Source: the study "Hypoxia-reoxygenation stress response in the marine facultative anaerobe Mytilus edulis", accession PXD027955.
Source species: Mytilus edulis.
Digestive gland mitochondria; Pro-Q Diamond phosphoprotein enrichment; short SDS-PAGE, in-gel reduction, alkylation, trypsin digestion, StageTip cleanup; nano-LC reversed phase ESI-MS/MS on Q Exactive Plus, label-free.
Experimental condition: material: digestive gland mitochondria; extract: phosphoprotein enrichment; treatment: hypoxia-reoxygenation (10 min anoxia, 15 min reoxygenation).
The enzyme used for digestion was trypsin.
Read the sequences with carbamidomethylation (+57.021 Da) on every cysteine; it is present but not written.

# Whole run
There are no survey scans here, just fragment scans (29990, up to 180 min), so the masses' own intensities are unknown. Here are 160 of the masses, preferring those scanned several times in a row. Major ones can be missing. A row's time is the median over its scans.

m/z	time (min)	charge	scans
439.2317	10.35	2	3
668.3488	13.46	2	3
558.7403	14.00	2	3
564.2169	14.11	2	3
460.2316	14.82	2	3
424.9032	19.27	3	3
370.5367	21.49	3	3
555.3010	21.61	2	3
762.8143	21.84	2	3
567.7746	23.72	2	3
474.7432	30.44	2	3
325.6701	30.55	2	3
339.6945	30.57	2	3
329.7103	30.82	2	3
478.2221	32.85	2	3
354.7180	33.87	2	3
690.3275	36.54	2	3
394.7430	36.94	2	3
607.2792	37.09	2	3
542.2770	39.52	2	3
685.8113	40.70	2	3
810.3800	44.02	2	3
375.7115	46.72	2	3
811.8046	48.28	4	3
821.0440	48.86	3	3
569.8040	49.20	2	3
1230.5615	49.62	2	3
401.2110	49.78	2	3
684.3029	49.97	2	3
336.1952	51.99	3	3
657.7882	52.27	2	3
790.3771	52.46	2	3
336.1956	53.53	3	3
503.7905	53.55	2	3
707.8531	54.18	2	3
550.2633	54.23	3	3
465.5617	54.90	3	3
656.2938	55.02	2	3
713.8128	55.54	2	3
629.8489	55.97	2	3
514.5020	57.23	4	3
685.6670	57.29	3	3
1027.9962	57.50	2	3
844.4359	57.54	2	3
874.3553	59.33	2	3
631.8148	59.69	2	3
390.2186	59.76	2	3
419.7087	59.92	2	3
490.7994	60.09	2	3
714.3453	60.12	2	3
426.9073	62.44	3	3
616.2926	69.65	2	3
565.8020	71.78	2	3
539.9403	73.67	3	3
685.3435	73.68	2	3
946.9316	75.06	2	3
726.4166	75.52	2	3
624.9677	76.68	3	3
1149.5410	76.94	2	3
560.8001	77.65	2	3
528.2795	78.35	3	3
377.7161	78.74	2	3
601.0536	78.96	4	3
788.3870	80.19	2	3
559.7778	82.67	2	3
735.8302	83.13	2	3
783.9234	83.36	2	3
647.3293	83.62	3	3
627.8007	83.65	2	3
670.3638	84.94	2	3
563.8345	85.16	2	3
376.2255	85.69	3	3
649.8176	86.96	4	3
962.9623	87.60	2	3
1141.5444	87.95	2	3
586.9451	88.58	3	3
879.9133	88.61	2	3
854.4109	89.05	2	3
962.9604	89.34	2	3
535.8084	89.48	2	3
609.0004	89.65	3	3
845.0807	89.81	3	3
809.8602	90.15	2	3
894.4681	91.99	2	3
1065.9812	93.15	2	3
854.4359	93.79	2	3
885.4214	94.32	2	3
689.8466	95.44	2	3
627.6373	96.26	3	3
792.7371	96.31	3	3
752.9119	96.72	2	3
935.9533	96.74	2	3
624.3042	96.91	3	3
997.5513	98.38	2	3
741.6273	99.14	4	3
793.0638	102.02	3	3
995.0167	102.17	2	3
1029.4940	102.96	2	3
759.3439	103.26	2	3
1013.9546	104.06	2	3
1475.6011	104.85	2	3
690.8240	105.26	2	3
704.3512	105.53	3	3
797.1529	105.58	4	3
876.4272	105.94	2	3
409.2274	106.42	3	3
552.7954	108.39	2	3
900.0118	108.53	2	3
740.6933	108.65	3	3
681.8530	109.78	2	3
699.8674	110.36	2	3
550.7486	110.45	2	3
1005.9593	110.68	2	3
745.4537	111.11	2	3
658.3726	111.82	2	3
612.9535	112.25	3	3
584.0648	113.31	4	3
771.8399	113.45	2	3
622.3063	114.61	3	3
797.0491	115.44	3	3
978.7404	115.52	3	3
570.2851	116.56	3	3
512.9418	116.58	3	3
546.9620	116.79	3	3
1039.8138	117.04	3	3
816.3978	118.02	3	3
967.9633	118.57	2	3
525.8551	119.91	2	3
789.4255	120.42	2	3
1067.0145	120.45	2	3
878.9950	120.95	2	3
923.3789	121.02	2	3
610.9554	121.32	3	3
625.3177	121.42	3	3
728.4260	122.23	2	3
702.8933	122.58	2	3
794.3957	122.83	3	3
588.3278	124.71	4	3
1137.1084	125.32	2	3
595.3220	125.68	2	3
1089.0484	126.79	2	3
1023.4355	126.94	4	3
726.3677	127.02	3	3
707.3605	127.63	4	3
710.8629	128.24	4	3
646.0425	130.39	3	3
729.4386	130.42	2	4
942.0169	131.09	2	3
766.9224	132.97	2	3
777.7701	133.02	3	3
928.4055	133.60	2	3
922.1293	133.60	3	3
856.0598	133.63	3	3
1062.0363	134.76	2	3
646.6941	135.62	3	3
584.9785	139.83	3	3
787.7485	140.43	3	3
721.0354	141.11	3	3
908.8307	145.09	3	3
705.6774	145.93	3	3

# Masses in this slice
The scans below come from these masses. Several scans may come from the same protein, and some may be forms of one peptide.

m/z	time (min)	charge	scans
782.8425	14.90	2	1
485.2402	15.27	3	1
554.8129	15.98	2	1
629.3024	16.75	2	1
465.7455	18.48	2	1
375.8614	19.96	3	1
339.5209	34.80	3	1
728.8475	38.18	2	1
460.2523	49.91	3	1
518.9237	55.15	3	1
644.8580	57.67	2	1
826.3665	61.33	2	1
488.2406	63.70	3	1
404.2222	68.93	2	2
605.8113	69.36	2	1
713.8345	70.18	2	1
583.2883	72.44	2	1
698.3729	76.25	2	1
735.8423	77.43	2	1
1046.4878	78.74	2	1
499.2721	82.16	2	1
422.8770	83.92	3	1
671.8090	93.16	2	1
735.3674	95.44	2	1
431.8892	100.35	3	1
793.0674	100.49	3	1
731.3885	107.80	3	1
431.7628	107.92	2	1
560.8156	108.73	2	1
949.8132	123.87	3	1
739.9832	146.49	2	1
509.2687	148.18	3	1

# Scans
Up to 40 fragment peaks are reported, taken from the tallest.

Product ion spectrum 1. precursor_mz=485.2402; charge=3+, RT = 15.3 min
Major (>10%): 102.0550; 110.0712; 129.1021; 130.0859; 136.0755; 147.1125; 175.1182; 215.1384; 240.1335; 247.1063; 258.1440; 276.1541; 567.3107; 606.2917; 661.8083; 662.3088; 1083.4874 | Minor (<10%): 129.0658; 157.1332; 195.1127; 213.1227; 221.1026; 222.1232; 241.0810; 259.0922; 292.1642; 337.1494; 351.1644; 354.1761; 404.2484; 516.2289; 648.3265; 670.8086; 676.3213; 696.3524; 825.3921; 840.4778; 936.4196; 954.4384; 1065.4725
Interpreted peaks: y1 +K (147.1125); y2 +E (276.1541); y3 +K (404.2484); y4 +Y (567.3107); y5 +E (696.3524); y6 +E (825.3921); y7 +E (954.4384); y8 +E (1083.4874); y9 2+ +K (606.2917); y10 2+ +E (670.8086); y1-H2O (129.1021); y1-NH3 (130.0859); y2-H2O (258.1440); y7-H2O (936.4196); y8-H2O (1065.4725); y10-H2O 2+ (661.8083); a2 (215.1384); int EE-H2O (241.0810); int EE (259.0922); int YK (292.1642); int EKEE (516.2289); E immonium (102.0550); Y immonium (136.0755); y10-H2O 2+ M+1 (662.3088)
Leading candidate: IEKEEEEYKEK
Probability: 0.99
Runners-up: none in contention

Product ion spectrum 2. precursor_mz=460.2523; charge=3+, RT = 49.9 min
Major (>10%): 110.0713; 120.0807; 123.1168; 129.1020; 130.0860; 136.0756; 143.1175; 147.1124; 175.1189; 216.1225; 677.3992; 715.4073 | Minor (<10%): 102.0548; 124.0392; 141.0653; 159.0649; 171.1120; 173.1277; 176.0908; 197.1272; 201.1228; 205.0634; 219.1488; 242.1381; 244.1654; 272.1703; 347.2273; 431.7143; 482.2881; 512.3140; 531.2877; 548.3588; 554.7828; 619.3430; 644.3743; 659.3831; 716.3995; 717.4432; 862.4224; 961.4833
Interpreted peaks: y1 +R (175.1189); y4 +HLG (482.2881); y5 +H (619.3430); y7 +NE (862.4224); y7 2+ (431.7143); y8 +V (961.4833); y9 2+ +F (554.7828); b2 +GI (171.1120); a2 (143.1175); E immonium (102.0548); H immonium (110.0713); F immonium (120.0807)
Leading candidate: GIVFVNEHHLGR picked at isotope +1
Probability: 0.99
Runners-up: none in contention

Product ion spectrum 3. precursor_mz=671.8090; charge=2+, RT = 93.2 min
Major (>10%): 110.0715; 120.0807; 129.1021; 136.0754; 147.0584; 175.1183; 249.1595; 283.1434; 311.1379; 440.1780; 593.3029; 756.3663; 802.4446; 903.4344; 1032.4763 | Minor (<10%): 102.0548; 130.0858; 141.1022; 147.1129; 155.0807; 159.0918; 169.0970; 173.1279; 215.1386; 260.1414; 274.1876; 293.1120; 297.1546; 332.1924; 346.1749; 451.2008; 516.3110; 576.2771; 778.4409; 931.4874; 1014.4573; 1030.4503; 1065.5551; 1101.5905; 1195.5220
Interpreted peaks: y1 +R (175.1183); y5 (593.3029); y5 2+ (297.1546); y6 +Y (756.3663); y7 +F (903.4344); y8 +E (1032.4763); b2 +FY (311.1379); b3 +E (440.1780); y5-NH3 (576.2771); y8-H2O (1014.4573); a2 (283.1434); int PA-CO (141.1022); int PA (169.0970); int YE (293.1120); E immonium (102.0548); F immonium (120.0807); Y immonium (136.0754)
Leading candidate: FYEFYPAYSR
Probability: 0.99
Runners-up: none in contention

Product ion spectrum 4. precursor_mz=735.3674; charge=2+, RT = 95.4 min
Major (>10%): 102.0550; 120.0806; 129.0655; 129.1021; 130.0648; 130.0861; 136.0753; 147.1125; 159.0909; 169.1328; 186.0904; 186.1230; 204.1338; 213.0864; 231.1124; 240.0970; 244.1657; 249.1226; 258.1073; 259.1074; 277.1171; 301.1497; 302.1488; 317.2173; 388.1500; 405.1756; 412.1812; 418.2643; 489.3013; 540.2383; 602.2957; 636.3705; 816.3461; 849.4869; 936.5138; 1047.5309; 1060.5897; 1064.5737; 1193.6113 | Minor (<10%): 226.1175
Interpreted peaks: y1 +K (147.1125); y2 +G (204.1338); y3 +I (317.2173); y4 +T (418.2643); y5 +A (489.3013); y6 +F (636.3705); y8 +NV (849.4869); y9 +S (936.5138); y10 +Q (1064.5737); y11 +E (1193.6113); b2 +EF (277.1171); y1-H2O (129.1021); y1-NH3 (130.0861); y2-H2O (186.1230); b2-H2O (259.1074); b3-H2O (388.1500); b7-H2O (816.3461); a1 (102.0550); a2 (249.1226); int EQ-H2O (240.0970); int EQ (258.1073); int SNV (301.1497); int FEQ (405.1756); F immonium (120.0806)
Leading candidate: EFEQSNVFATIGK
Probability: 0.99
Runners-up: none in contention

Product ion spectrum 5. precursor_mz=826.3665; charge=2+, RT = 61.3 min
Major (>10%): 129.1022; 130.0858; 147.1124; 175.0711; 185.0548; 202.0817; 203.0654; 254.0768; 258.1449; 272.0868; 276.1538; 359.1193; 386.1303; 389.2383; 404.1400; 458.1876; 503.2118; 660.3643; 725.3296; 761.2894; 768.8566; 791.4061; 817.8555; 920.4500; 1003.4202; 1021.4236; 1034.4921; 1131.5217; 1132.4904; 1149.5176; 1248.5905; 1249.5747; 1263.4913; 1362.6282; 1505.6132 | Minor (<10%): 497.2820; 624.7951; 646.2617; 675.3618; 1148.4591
Interpreted peaks: y1 +K (147.1124); y2 +E (276.1538); y3 +I (389.2383); y5 +RD (660.3643); y6 +M (791.4061); y7 +E (920.4500); y8 +N (1034.4921); y9 +D (1149.5176); y10 +V (1248.5905); y10 2+ (624.7951); y11 +N (1362.6282); y12 2+ +S (725.3296); y13 2+ +S (768.8566); b2 +DS (203.0654); b4 +SN (404.1400); b5 +V (503.2118); b10 (1148.4591); b11 +D (1263.4913); b13 +IE (1505.6132); y1-H2O (129.1022); y1-NH3 (130.0858); y2-H2O (258.1449); y9-NH3 (1132.4904); b2-H2O (185.0548); b3-H2O (272.0868); b4-H2O (386.1303); a2 (175.0711); parent-NH3 2+ (817.8555); int SN (202.0817); int DNE (359.1193); int VDNE (458.1876)
Leading candidate: DSSNVDNEMRDIEK
Probability: 0.99
Runners-up: none in contention

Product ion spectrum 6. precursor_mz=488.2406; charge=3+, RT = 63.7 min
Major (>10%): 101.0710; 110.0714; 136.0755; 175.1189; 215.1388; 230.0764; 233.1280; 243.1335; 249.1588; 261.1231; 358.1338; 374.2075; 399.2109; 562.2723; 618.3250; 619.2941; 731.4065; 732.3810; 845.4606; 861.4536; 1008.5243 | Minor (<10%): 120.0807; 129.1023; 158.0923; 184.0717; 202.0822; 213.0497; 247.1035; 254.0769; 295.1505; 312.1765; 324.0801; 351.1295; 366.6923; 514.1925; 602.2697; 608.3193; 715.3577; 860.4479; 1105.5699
Interpreted peaks: y1 +R (175.1189); y2 +H (312.1765); y3 +S (399.2109); y4 +Y (562.2723); y5 +G (619.2941); y6 +L (732.3810); y6 2+ (366.6923); y7 +I (845.4606); y8 +Y (1008.5243); y9 +P (1105.5699); b2 +ND (230.0764); b3 +Q (358.1338); y1-NH3 (158.0923); y2-NH3 (295.1505); y5-NH3 (602.2697); y6-NH3 (715.3577); y10-H2O 2+ (608.3193); b2-NH3 (213.0497); a2 (202.0822); int PY-CO (233.1280); int PY (261.1231); int PYI (374.2075); Q immonium (101.0710); H immonium (110.0714); Y immonium (136.0755)
Leading candidate: NDQPYILGYSHR
Probability: 0.99
Runners-up: none in contention

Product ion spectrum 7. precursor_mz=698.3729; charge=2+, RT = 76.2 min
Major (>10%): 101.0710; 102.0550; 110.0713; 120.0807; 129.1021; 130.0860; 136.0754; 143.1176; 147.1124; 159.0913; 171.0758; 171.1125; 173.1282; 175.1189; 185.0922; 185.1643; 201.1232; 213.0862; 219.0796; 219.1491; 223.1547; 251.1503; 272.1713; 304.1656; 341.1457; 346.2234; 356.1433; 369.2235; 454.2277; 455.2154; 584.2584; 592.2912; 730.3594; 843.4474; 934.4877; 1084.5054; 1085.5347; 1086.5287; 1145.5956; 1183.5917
Interpreted peaks: y1 +K (147.1124); y6 (730.3594); y7 +L (843.4474); y9 +DQ (1086.5287); y10 +P (1183.5917); y10 2+ (592.2912); y1-H2O (129.1021); y1-NH3 (130.0860); a2 (185.1643); int PDQ (341.1457); int PEE (356.1433); int PDQL (454.2277); int PEEV (455.2154); int PEEVE (584.2584); Q immonium (101.0710); E immonium (102.0550)
Leading candidate: LVPDQLPEEVEK
Probability: 0.90
Runners-up: none in contention

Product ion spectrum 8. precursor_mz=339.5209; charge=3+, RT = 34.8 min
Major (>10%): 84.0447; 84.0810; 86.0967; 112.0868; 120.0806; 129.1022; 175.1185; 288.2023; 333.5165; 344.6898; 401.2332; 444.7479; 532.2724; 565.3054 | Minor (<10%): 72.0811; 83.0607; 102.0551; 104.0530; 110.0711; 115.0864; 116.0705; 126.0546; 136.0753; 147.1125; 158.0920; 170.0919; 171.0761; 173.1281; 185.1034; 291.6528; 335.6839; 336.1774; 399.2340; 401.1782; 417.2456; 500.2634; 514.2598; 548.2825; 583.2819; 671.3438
Interpreted peaks: y1 +R (175.1185); y2 +L (288.2023); y3 +E (417.2456); y4 +D (532.2724); y5 2+ +R (344.6898); y6 2+ +I (401.2332); y7 2+ +S (444.7479); y1-NH3 (158.0920); y3-H2O (399.2340); y4-H2O (514.2598); y5-NH3 (671.3438); y5-H2O 2+ (335.6839); y5-NH3 2+ (336.1774); b5-NH3 (583.2819); b5-H2O 2+ (291.6528); parent-H2O 3+ (333.5165); int RDE (401.1782); E-H2O immonium (84.0447); L/I immonium (86.0967); E immonium (102.0551); R-NH3 immonium (112.0868)
Leading candidate: QSIRDELR
Probability: 0.99
Runners-up: none in contention

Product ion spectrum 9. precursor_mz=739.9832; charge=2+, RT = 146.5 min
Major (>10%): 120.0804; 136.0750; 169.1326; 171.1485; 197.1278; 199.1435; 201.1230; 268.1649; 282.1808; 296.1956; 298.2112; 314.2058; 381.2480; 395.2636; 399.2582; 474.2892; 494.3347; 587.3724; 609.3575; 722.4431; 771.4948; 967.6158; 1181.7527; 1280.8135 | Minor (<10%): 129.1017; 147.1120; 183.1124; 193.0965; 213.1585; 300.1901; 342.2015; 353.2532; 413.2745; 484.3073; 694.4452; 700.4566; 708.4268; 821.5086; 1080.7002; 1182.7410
Interpreted peaks: y1 +K (147.1120); y4 +DLV (474.2892); y5 +I (587.3724); y6 +L (700.4566); y7 +A (771.4948); y9 +PV (967.6158); y9 2+ (484.3073); y10 +L (1080.7002); y11 +T (1181.7527); y12 +V (1280.8135); b2 +VV (199.1435); b3 +V (298.2112); b4 +T (399.2582); y1-H2O (129.1017); b4-H2O (381.2480); b5-H2O (494.3347); a2 (171.1485); int PV-CO (169.1326); int VT-H2O (183.1124); int PV (197.1278); int VT (201.1230); int LV (213.1585); int PVA (268.1649); int VVT-H2O (282.1808); int VTL-H2O (296.1956); int VVT (300.1901); int VTL (314.2058); int LID (342.2015); int VVTL (413.2745); int PVALID (609.3575)
Leading candidate: VVVTLPVALIDLVK
Probability: 0.99
Runners-up: none in contention

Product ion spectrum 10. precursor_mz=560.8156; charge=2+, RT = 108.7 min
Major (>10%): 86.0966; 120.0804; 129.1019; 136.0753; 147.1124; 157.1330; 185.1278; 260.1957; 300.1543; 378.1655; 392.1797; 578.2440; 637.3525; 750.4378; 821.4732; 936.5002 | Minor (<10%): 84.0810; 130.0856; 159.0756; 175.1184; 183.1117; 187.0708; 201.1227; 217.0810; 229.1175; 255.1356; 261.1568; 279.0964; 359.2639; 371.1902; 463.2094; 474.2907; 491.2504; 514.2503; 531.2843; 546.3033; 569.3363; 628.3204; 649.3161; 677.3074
Interpreted peaks: y1 +K (147.1124); y2 +I (260.1957); y3 +V (359.2639); y4 +D (474.2907); y5 +Y (637.3525); y6 +L (750.4378); y7 +A (821.4732); y8 +D (936.5002); b2 +AL (185.1278); b3 +D (300.1543); b4 +A (371.1902); y1-H2O (129.1019); y1-NH3 (130.0856); a2 (157.1330); int DA-CO (159.0756); int DA (187.0708); int LD-CO (201.1227); int LD (229.1175); int YD (279.0964); int YDV (378.1655); int LYD (392.1797); int LYDV (491.2504); K-NH3 immonium (84.0810); L/I immonium (86.0966); Y immonium (136.0753)
Leading candidate: ALDALYDVIK
Probability: 0.99
Runners-up: none in contention

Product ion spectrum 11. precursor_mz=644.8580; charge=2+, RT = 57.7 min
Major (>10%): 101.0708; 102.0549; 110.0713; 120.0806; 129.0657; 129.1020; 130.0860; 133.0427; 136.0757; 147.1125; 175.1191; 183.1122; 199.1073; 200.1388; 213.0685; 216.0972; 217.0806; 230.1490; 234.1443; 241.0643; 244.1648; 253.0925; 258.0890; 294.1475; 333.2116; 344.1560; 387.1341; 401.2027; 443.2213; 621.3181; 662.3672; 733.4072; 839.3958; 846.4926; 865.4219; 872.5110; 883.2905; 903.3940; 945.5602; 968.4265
Interpreted peaks: y1 +K (147.1125); y2 +S (234.1443); y3 +V (333.2116); y6 +SEI (662.3672); y7 +A (733.4072); y8 +I (846.4926); y9 +V (945.5602); b2 +TN (216.0972); b3 +Q (344.1560); b4 +V (443.2213); y1-H2O (129.1020); y1-NH3 (130.0860); int IASE (401.2027); Q immonium (101.0708); E immonium (102.0549)
Leading candidate: TNQVIASEIVSK
Probability: 0.99
Runners-up: none in contention

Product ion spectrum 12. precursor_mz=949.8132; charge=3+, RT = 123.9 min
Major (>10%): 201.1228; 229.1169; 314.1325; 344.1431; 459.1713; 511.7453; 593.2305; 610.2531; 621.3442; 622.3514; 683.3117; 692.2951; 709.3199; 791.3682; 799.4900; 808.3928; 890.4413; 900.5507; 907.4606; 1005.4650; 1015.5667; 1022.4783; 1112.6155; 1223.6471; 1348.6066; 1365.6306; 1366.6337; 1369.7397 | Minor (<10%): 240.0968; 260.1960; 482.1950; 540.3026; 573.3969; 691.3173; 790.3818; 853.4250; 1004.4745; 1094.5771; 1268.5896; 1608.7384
Interpreted peaks: y2 +LK (260.1960); y5 +SLL (573.3969); y7 +PE (799.4900); y8 +T (900.5507); y9 +D (1015.5667); y10 +P (1112.6155); y12 +EQ (1369.7397); b4 (482.1950); b5 +Q (610.2531); b6 +V (709.3199); b7 +V (808.3928); b8 +V (907.4606); b9 +D (1022.4783); b9 2+ (511.7453); b12 +IDD (1365.6306); b12 2+ (683.3117); y11-NH3 (1223.6471); b2-H2O (240.0968); b5-NH3 (593.2305); b6-H2O (691.3173); b6-NH3 (692.2951); b7-H2O (790.3818); b7-NH3 (791.3682); b8-NH3 (890.4413); b9-H2O (1004.4745); b9-NH3 (1005.4650); b12-NH3 (1348.6066); int SL (201.1228); int DI (229.1169); int PDT (314.1325); int DID (344.1431); int DIDD (459.1713); int PESLL (540.3026); b12 M+1 (1366.6337)
Leading candidate: QESHQVVVDIDDLEQPDTPESLLLK
Probability: 0.99
Runners-up: none in contention

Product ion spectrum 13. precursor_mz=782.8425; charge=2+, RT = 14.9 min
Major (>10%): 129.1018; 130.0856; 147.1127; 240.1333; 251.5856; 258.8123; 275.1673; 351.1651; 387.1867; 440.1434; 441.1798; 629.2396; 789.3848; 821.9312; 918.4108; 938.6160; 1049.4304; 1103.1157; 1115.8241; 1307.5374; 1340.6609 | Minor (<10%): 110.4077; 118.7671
Interpreted peaks: y1 +K (147.1127); y2 +Q (275.1673); y6 (789.3848); y7 +E (918.4108); y10 +EEM (1307.5374); b3 +EKE (387.1867); y1-H2O (129.1018); y1-NH3 (130.0856); b2-H2O (240.1333)
Leading candidate: EKEEMEQQEEQK
Probability: 0.99
Runners-up: none in contention

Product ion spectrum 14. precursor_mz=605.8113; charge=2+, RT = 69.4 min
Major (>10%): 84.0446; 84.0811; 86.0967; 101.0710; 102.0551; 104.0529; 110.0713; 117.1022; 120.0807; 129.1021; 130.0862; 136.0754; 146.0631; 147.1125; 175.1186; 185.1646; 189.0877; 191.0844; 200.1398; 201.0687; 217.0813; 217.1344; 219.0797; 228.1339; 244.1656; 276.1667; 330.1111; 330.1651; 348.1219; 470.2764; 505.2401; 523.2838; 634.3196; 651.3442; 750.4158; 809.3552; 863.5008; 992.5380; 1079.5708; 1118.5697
Interpreted peaks: y1 +K (147.1125); y4 +NYV (523.2838); y5 +Q (651.3442); y6 +V (750.4158); y7 +L (863.5008); y8 +E (992.5380); y9 +S (1079.5708); b2 +MS (219.0797); b3 +E (348.1219); y1-H2O (129.1021); y1-NH3 (130.0862); y5-NH3 (634.3196); b2-H2O (201.0687); b3-H2O (330.1111); a2 (191.0844); int SE-CO (189.0877); int VQ-CO (200.1398); int SE (217.0813); int VQ (228.1339); int SEL (330.1651); int VQNY (505.2401); E-H2O immonium (84.0446); K-NH3 immonium (84.0811); L/I immonium (86.0967); Q immonium (101.0710); E immonium (102.0551); M immonium (104.0529); Y immonium (136.0754)
Leading candidate: MSELVQNYVK
Probability: 0.99
Runners-up: none in contention

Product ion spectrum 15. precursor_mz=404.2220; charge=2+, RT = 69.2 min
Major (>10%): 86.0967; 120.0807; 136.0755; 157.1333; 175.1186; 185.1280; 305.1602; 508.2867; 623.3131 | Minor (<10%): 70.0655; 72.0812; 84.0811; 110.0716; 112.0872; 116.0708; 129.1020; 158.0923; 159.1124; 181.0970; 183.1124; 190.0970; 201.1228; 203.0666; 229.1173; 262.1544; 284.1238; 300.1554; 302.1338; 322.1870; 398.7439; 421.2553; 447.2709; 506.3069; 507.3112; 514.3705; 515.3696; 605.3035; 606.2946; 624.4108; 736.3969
Interpreted peaks: y1 +R (175.1186); y4 +YLG (508.2867); y5 +D (623.3131); y6 +L (736.3969); b2 +AL (185.1280); b3 +D (300.1554); y1-NH3 (158.0923); y5-H2O (605.3035); a2 (157.1333); int LD-CO (201.1228); int LD (229.1173); L/I immonium (86.0967); R-NH3 immonium (112.0872); Y immonium (136.0755)
Leading candidate: ALDYLGR
Probability: 0.55
Runners-up: none in contention

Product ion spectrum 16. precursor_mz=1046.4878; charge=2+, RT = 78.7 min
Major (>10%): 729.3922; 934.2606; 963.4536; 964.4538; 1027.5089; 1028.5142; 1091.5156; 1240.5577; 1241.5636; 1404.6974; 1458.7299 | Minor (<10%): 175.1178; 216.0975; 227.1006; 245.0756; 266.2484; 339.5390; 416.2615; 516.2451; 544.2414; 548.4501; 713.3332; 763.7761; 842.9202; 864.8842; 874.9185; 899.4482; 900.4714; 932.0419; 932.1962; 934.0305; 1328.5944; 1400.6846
Interpreted peaks: y1 +R (175.1178); y3 +QI (416.2615); y6 +PSE (729.3922); y8 +SM(+15.99) (963.4536); y9 +Q (1091.5156); b2 +ED (245.0756); y9-CH4SO (1027.5089); y8 M+1 (964.4538); y9-CH4SO M+1 (1028.5142)
Leading candidate: EDVPEGPYIQSM(+15.99)PSEQIR picked at isotope +1
Probability: 0.90
Runners-up: none in contention

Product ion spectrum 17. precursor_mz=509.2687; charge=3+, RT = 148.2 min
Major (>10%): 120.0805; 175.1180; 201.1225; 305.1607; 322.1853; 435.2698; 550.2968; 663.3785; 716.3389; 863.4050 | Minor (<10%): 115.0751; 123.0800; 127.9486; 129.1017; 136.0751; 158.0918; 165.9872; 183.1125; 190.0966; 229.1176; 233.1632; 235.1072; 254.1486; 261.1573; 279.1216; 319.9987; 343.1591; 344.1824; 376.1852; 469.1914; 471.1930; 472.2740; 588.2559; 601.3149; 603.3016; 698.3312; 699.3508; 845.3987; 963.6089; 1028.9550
Interpreted peaks: y1 +R (175.1180); y2 +F (322.1853); y3 +L (435.2698); y4 +D (550.2968); y5 +I (663.3785); y11 2+ (699.3508); b4 (472.2740); b5 +E (601.3149); b6 +D (716.3389); b7 +F (863.4050); y1-NH3 (158.0918); y2-NH3 (305.1607); b6-H2O (698.3312); b7-H2O (845.3987); int ID-CO (201.1225); int ID (229.1176); int FI-CO (233.1632); int FI (261.1573); int TEL (344.1824); int DFI (376.1852); F immonium (120.0805)
Leading candidate: KTELEDFIDLFR
Probability: 0.99
Runners-up: none in contention

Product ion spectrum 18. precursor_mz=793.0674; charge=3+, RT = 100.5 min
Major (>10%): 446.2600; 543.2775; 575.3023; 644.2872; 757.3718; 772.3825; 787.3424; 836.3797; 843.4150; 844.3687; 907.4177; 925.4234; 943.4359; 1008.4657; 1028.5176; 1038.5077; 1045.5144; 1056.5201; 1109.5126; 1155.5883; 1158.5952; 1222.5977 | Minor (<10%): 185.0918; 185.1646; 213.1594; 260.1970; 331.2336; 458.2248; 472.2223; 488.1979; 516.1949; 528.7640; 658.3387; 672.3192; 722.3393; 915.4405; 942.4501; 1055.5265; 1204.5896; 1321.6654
Interpreted peaks: none
Leading candidate: no reliable match

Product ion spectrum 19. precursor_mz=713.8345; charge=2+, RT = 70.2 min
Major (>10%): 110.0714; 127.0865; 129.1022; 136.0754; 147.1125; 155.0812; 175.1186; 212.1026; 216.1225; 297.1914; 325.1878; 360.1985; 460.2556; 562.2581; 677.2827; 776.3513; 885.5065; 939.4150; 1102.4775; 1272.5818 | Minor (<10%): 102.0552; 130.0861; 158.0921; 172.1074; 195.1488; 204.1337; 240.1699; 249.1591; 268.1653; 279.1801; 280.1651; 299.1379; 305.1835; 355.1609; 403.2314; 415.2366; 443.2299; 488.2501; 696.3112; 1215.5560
Interpreted peaks: y1 +R (175.1186); y3 +GQ (360.1985); y5 +SD (562.2581); y6 +D (677.2827); y7 +V (776.3513); y8 +Y (939.4150); y9 +Y (1102.4775); y10 +L (1215.5560); y11 +G (1272.5818); b2 +GP (155.0812); b3 +G (212.1026); b4 +L (325.1878); b5 +Y (488.2501); y1-NH3 (158.0921); a2 (127.0865); a4 (297.1914); a5 (460.2556); int PGL (268.1653); Y immonium (136.0754)
Leading candidate: GPGLYYVDSDGQR
Probability: 0.99
Runners-up: none in contention

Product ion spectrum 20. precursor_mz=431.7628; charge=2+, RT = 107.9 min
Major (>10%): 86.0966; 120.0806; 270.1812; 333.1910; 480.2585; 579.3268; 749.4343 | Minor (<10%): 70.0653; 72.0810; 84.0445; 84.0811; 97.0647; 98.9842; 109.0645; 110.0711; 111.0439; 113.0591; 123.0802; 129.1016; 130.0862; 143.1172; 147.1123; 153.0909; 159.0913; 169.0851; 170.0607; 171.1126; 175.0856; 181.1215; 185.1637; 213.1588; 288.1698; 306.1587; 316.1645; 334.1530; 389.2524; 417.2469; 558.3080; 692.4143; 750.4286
Interpreted peaks: y1 +K (147.1123); y2 +W (333.1910); y3 +F (480.2585); y4 +V (579.3268); y5 +L (692.4143); y6 +G (749.4343); b2 +LG (171.1126); y1-H2O (129.1016); y1-NH3 (130.0862); y2-NH3 (316.1645); a2 (143.1172); int LV-CO (185.1637); int LV (213.1588); int GLV (270.1812); int FW-CO (306.1587); int FW (334.1530); int GLVF (417.2469); V immonium (72.0810); K-NH3 immonium (84.0811); L/I immonium (86.0966); F immonium (120.0806); W immonium (159.0913)
Leading candidate: LGLVFWK
Probability: 0.99
Runners-up: none in contention

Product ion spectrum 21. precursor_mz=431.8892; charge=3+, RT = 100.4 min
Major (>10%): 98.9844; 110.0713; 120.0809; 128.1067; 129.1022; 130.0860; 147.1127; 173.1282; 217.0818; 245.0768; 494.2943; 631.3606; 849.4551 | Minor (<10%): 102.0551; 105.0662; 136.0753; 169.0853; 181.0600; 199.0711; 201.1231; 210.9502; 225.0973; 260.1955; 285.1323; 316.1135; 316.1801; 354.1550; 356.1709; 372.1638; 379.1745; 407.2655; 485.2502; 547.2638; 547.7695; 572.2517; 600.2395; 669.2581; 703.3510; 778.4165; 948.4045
Interpreted peaks: y1 +K (147.1127); y2 +L (260.1955); y3 +F (407.2655); y4 +S (494.2943); y5 +H (631.3606); y5 2+ (316.1801); y6 +F (778.4165); y7 +A (849.4551); y9 2+ +DE (547.2638); b2 +SI (201.1231); y1-H2O (129.1022); y1-NH3 (130.0860); a2 (173.1282); int DE-CO (217.0818); int HS (225.0973); int DE (245.0768); int FH (285.1323); int DEA (316.1135); int FHS-H2O (354.1550); int AFH (356.1709); int FHS (372.1638); int HSFL (485.2502); E immonium (102.0551); H immonium (110.0713); F immonium (120.0809); y9 2+ M+1 (547.7695)
Leading candidate: SIDEAFHSFLK
Probability: 0.99
Runners-up: none in contention

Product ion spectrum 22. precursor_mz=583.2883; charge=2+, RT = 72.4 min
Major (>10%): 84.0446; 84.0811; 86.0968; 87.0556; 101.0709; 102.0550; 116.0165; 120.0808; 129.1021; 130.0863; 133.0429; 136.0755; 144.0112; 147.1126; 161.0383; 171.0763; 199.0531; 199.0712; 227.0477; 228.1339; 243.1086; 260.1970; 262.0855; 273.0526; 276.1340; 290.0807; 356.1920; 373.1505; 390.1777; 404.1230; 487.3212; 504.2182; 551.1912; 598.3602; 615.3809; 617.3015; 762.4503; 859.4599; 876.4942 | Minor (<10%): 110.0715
Interpreted peaks: y1 +K (147.1126); y2 +L (260.1970); y4 +NI (487.3212); y5 +Q (615.3809); y6 +F (762.4503); y7 +N (876.4942); b2 +CE (290.0807); b3 +N (404.1230); b4 +F (551.1912); y1-H2O (129.1021); y1-NH3 (130.0863); y5-NH3 (598.3602); y7-NH3 (859.4599); a1 (133.0429); a2 (262.0855); int NI (228.1339); int QN (243.1086); int FQ (276.1340); int QNI (356.1920); int NFQ (390.1777); int NFQN (504.2182); E-H2O immonium (84.0446); K-NH3 immonium (84.0811); L/I immonium (86.0968); N immonium (87.0556); Q immonium (101.0709); E immonium (102.0550); F immonium (120.0808)
Leading candidate: CENFQNILK
Probability: 0.99
Runners-up: none in contention

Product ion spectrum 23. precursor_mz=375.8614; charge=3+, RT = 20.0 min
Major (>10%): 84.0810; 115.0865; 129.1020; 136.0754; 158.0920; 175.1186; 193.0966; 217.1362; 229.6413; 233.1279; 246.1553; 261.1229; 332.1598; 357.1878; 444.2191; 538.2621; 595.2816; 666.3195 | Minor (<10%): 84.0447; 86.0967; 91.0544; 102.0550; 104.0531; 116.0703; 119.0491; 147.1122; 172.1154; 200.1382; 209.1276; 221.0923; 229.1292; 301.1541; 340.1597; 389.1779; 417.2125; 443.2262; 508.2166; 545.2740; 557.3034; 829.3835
Interpreted peaks: y1 +R (175.1186); y2 +A (246.1553); y4 +YE (538.2621); y5 +G (595.2816); y6 +A (666.3195); y7 +Y (829.3835); b2 +AK (200.1382); y1-NH3 (158.0920); y2-NH3 (229.1292); y3-H2O (357.1878); y4-NH3 2+ (261.1229); b4-NH3 (443.2262); int GY-CO (193.0966); int GY (221.0923); int PYA (332.1598); int PYAG (389.1779); E-H2O immonium (84.0447); K-NH3 immonium (84.0810); E immonium (102.0550); Y immonium (136.0754)
Leading candidate: AKPYAGYEAR
Probability: 0.98
Runners-up: none in contention

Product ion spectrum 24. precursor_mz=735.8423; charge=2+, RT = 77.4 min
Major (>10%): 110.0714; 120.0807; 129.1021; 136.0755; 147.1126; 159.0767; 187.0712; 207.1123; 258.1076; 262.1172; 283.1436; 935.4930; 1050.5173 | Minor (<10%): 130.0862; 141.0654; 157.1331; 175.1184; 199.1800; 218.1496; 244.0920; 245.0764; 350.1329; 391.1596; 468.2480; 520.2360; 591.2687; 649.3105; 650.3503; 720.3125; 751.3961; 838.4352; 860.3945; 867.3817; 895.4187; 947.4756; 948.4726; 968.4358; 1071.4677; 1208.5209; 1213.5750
Interpreted peaks: y1 +R (175.1184); y6 (650.3503); y7 +T (751.3961); y8 +S (838.4352); y9 +P (935.4930); y9 2+ (468.2480); y10 +D (1050.5173); y11 +Y (1213.5750); b2 +GE (187.0712); b3 +A (258.1076); a2 (159.0767); int AYD (350.1329); F immonium (120.0807); Y immonium (136.0755)
Leading candidate: GEAYDPSTGVFTAR
Probability: 0.90
Runners-up: none in contention

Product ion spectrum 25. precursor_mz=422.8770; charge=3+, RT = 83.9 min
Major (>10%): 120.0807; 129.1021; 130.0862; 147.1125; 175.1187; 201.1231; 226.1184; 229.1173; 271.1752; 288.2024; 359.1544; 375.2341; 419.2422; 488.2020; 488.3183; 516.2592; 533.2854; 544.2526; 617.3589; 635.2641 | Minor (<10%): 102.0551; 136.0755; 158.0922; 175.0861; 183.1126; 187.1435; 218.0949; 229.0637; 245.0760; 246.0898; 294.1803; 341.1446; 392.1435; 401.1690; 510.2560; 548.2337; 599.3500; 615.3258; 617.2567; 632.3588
Interpreted peaks: y1 +R (175.1187); y2 +L (288.2024); y3 +M (419.2422); y4 +N (533.2854); y5 +V (632.3588); b3 +DKD (359.1544); b4 +E (488.2020); b5 +F (635.2641); y1-NH3 (158.0922); y2-NH3 (271.1752); y4-NH3 (516.2592); y5-NH3 (615.3258); b2-H2O (226.1184); b3-H2O (341.1446); b5-H2O (617.2567); int NM-CO (218.0949); int DE (245.0760); int NM (246.0898); int DEF (392.1435); E immonium (102.0551); F immonium (120.0807)
Leading candidate: DKDEFVNMLR
Probability: 0.99
Runners-up: none in contention

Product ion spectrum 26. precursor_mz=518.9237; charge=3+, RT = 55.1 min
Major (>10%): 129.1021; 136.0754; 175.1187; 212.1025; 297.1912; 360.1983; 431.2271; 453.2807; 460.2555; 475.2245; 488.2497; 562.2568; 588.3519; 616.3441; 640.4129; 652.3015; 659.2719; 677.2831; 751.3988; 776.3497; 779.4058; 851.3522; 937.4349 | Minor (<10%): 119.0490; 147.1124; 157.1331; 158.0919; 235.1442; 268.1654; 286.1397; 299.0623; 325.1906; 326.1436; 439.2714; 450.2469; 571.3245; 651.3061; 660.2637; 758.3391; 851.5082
Compared with scan 19, the neutral mass is about 128.09 Da heavier. The peaks in common include scan 19's y1, y3, y5, y6 and y7. Moved by the same mass: scan 19's b4 to 453.2807 (b5 here), b5 to 616.3441 (b6 here).
Interpreted peaks: y1 +R (175.1187); y3 +GQ (360.1983); y4 +D (475.2245); y5 +S (562.2568); y6 +D (677.2831); y7 +V (776.3497); b5 (453.2807); b6 +Y (616.3441); b7 +Y (779.4058); y1-NH3 (158.0919); y6-H2O (659.2719); y7-H2O (758.3391); b8-NH3 2+ (431.2271); b9-H2O 2+ (488.2497); a6 (588.3519); int GPG (212.1025); int PGL (268.1654); Y immonium (136.0754)
Leading candidate: KGPGLYYVDSDGQR
Probability: 0.99
Runners-up: none in contention

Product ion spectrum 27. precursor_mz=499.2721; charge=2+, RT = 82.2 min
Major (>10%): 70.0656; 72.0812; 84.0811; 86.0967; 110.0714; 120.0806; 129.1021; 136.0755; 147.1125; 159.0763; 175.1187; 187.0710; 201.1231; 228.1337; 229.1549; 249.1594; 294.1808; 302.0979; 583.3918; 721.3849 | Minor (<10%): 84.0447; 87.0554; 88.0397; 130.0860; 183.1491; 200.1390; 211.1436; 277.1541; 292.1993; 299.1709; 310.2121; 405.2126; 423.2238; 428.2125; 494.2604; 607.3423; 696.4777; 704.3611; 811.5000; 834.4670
Interpreted peaks: y1 +K (147.1125); y2 +F (294.1808); y3 +E (423.2238); y4 +A (494.2604); y5 +L (607.3423); y6 +N (721.3849); y7 +I (834.4670); b2 +YI (277.1541); b6 (704.3611); y1-H2O (129.1021); y1-NH3 (130.0860); y3-H2O (405.2126); a2 (249.1594); int IN-CO (200.1390); int IN (228.1337); int NLA (299.1709); int NLAE (428.2125); E-H2O immonium (84.0447); K-NH3 immonium (84.0811); L/I immonium (86.0967); N immonium (87.0554); F immonium (120.0806); Y immonium (136.0755)
Leading candidate: YINLAEFK
Probability: 0.99
Runners-up: none in contention

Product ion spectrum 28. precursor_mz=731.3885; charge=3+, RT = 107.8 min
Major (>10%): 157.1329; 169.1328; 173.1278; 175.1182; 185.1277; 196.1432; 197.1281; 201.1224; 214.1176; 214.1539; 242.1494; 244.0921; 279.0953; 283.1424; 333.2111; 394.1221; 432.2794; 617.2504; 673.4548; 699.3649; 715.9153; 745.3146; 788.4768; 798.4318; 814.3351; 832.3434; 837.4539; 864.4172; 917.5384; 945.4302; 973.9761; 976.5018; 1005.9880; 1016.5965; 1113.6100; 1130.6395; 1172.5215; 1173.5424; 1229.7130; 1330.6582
Interpreted peaks: y3 +SVK (333.2111); y4 +V (432.2794); y6 +KI (673.4548); y7 +D (788.4768); y8 +E (917.5384); y9 +V (1016.5965); y10 +N (1130.6395); y11 +V (1229.7130); b2 +QI (242.1494); b17 2+ (973.9761); y10-NH3 (1113.6100); b5-H2O (617.2504); b6-H2O (745.3146); b7-H2O (832.3434); b8-H2O (945.4302); a2 (214.1539); int SL-CO (173.1278); int SL (201.1224); int VN (214.1176); int DQ (244.0921); int YD (279.0953); int YDD (394.1221)
Leading candidate: QIYDDQSLVNVEDKIVSVK
Probability: 0.99
Runners-up: none in contention

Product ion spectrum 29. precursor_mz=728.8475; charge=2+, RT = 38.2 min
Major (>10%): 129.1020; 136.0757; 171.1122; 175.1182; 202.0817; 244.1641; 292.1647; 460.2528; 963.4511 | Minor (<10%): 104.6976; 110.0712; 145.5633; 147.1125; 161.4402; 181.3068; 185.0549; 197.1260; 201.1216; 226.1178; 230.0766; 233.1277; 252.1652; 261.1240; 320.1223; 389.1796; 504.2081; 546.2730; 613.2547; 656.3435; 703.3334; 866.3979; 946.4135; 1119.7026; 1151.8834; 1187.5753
Interpreted peaks: y1 +R (175.1182); y4 +AVD (460.2528); y6 +QD (703.3334); y7 +Y (866.3979); y8 +P (963.4511); y9 2+ +K (546.2730); b2 +SN (202.0817); y8-NH3 (946.4135); b2-NH3 (185.0549); int AV (171.1122); int PY-CO (233.1277); int PY (261.1240); int YK (292.1647); int PYQ (389.1796); int PYQD (504.2081); Y immonium (136.0757)
Leading candidate: SNYKPYQDAVDR picked at isotope +1
Probability: 0.99
Runners-up: none in contention

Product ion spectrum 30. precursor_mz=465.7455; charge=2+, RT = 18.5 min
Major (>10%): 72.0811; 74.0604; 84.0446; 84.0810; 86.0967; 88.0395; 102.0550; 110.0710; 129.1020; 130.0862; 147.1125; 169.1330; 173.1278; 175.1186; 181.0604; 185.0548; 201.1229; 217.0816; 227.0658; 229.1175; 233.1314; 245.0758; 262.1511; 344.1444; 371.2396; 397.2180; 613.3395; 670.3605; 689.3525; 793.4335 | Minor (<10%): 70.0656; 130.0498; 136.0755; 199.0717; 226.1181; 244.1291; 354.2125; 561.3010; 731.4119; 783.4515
Interpreted peaks: y1 +R (175.1186); y3 +PV (371.2396); y5 +NQ (613.3395); y6 +G (670.3605); y7 +L (783.4515); y3-NH3 (354.2125); a2 (233.1314); P immonium (70.0656); V immonium (72.0811); Q-NH3 immonium (84.0446); L/I immonium (86.0967)
Leading candidate: M(+15.99)LGNQPVR
Probability: 0.99
Runners-up: none in contention

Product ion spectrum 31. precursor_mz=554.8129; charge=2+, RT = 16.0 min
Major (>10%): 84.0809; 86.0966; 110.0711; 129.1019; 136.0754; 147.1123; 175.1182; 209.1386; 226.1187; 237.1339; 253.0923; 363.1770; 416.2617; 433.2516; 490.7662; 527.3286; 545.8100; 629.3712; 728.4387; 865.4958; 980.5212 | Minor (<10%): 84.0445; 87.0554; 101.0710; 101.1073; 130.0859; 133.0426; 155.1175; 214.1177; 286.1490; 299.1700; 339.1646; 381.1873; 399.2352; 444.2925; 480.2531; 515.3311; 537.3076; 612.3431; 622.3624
Interpreted peaks: y1 +R (175.1182); y3 +LQ (416.2617); y4 +V (515.3311); y5 +N (629.3712); y6 +V (728.4387); y7 +H (865.4958); y7 2+ (433.2516); y8 +D (980.5212); y8 2+ (490.7662); b3 +KDH (381.1873); b4 +V (480.2531); y2-NH3 (286.1490); y3-NH3 (399.2352); y5-NH3 (612.3431); b2-H2O (226.1187); b3-H2O (363.1770); a1 (101.1073); parent-H2O 2+ (545.8100); int HV-CO (209.1386); int VN (214.1177); int HV (237.1339); int DH (253.0923); Q-NH3 immonium (84.0445); K-NH3 immonium (84.0809); L/I immonium (86.0966); N immonium (87.0554); Q immonium (101.0710); H immonium (110.0711)
Leading candidate: KDHVNVLQR
Probability: 0.99
Runners-up: none in contention

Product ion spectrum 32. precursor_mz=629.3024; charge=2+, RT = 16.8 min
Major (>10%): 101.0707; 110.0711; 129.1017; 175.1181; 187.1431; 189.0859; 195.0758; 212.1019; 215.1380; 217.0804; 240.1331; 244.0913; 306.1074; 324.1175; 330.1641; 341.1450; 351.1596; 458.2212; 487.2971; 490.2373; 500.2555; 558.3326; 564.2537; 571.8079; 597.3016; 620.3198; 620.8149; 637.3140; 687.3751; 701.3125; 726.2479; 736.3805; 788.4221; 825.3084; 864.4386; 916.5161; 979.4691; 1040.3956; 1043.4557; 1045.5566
Interpreted peaks: y1 +R (175.1181); y4 +QNM(+15.99) (564.2537); y5 +H (701.3125); y5 2+ (351.1596); y8 +DQV (1043.4557); b2 +TL (215.1380); b3 +D (330.1641); b4 +Q (458.2212); y4-CH4SO (500.2555); y5-CH4SO (637.3140); y6-CH4SO (736.3805); y7-CH4SO (864.4386); y8-CH4SO (979.4691); a2 (187.1431); parent-CH4SO 2+ (597.3016); Q immonium (101.0707); H immonium (110.0711)
Leading candidate: TLDQVHQNM(+15.99)R
Probability: 0.99
Runners-up: none in contention

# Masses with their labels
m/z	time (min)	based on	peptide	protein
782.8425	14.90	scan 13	EKEEMEQQEEQK	Eukaryotic translation initiation factor 3 subunit A (A0A8S3QB53)
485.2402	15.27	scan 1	IEKEEEEYKEK	Eukaryotic translation initiation factor 3 subunit A (A0A8S3QB53)
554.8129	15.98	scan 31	KDHVNVLQR	Eukaryotic translation initiation factor 3 subunit A (A0A8S3QB53)
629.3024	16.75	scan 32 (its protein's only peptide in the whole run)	TLDQVHQNM(+15.99)R	RGS (A0A8S3UP91) (rests on one peptide)
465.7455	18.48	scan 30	M(+15.99)LGNQPVR	SLC2A13 (A0A8S3UT14)
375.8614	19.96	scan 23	AKPYAGYEAR	Uncharacterized protein (A0A8S3QAL6)
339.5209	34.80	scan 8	QSIRDELR	Eukaryotic translation initiation factor 3 subunit A (A0A8S3QB53)
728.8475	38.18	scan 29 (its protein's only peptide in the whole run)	SNYKPYQDAVDR picked at isotope +1	Beta-galactosidase (A0A8S3SJ92) (rests on one peptide)
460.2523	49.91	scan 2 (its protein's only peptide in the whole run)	GIVFVNEHHLGR picked at isotope +1	Beta-galactosidase (A0A8S3SJ92) (rests on one peptide)
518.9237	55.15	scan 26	KGPGLYYVDSDGQR	Proteasome subunit beta (A0A8S3RX24)
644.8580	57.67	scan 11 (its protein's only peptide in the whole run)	TNQVIASEIVSK	inx (rests on one peptide)
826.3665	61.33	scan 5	DSSNVDNEMRDIEK	SLC2A13 (A0A8S3UT14)
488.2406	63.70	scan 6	NDQPYILGYSHR	a variant or close relative of C1q domain-containing protein (A0A8S3TFF3)
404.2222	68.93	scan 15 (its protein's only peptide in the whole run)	ALDYLGR (uncertain)	Uncharacterized protein (A0A8S3UK52), if the peptide is right (rests on one peptide)
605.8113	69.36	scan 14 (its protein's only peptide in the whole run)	MSELVQNYVK	TXNRD (A0A8S3PLQ7) (rests on one peptide)
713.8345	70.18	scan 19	GPGLYYVDSDGQR	Proteasome subunit beta (A0A8S3RX24)
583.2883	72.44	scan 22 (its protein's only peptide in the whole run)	CENFQNILK	TRIM2_3 (A0A8S3SMX4) (rests on one peptide)
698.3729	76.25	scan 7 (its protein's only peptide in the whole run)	LVPDQLPEEVEK	CNDP2 (A0A8S3RNF2) (rests on one peptide)
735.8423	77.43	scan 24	GEAYDPSTGVFTAR	C1q domain-containing protein (A0A8S3TFF3)
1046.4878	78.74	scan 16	EDVPEGPYIQSM(+15.99)PSEQIR picked at isotope +1	Eukaryotic translation initiation factor 3 subunit A (A0A8S3QB53)
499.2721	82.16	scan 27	YINLAEFK	Eukaryotic translation initiation factor 3 subunit A (A0A8S3QB53)
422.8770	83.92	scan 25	DKDEFVNMLR	Eukaryotic translation initiation factor 3 subunit A (A0A8S3QB53)
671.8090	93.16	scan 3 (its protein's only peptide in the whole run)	FYEFYPAYSR	Insulin-like peptide receptor,Discoidin domain-containing receptor 2 (A0A8S3TYT1) (rests on one peptide)
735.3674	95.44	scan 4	EFEQSNVFATIGK	SLC2A13 (A0A8S3UT14)
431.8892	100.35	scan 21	SIDEAFHSFLK	Uncharacterized protein (A0A8S3QZ54)
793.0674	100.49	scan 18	unlabelled	-
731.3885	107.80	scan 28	QIYDDQSLVNVEDKIVSVK	Phosphoenolpyruvate phosphomutase (P56839)
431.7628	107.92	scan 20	LGLVFWK	Eukaryotic translation initiation factor 3 subunit A (A0A8S3QB53)
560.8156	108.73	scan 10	ALDALYDVIK	Eukaryotic translation initiation factor 3 subunit A (A0A8S3QB53)
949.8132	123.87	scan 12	QESHQVVVDIDDLEQPDTPESLLLK	Eukaryotic translation initiation factor 3 subunit A (A0A8S3QB53)
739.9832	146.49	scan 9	VVVTLPVALIDLVK	Uncharacterized protein (A0A8S3QZ54)
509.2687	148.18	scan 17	KTELEDFIDLFR	Uncharacterized protein (A0A8S3QZ54)

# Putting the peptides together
- Scans 1, 8, 10, 12, 13, 16, 20, 25, 27 and 31: 10 peptides of Eukaryotic translation initiation factor 3 subunit A (MEDL_7714, A0A8S3QB53). These scans cover residues 27-36, 93-100, 106-130, 279-285, 499-516, 539-546, 559-567, 586-597, 752-761 and 833-843 of its 1227 residues.
- Scans 2 and 29: 2 peptides of Beta-galactosidase (MEDL_32313, A0A8S3SJ92). These scans cover residues 201-212 and 658-669 of its 714 residues.
- Scans 4, 5 and 30: 3 peptides of SLC2A13 (MEDL_59130, A0A8S3UT14). These scans cover residues 227-240 and 247-267 of its 351 residues.
- Scans 6 and 24: 2 peptides of C1q domain-containing protein (MEDL_44965, A0A8S3TFF3) or of its close relatives.
- Scans 9, 17 and 21: 3 peptides of Uncharacterized protein (MEDL_16625, A0A8S3QZ54). These scans cover residues 489-499, 512-523 and 540-553 of its 766 residues.
- Scans 19 and 26: 2 peptides of Proteasome subunit beta (MEDL_25257, A0A8S3RX24). These scans cover residues 175-188 of its 275 residues.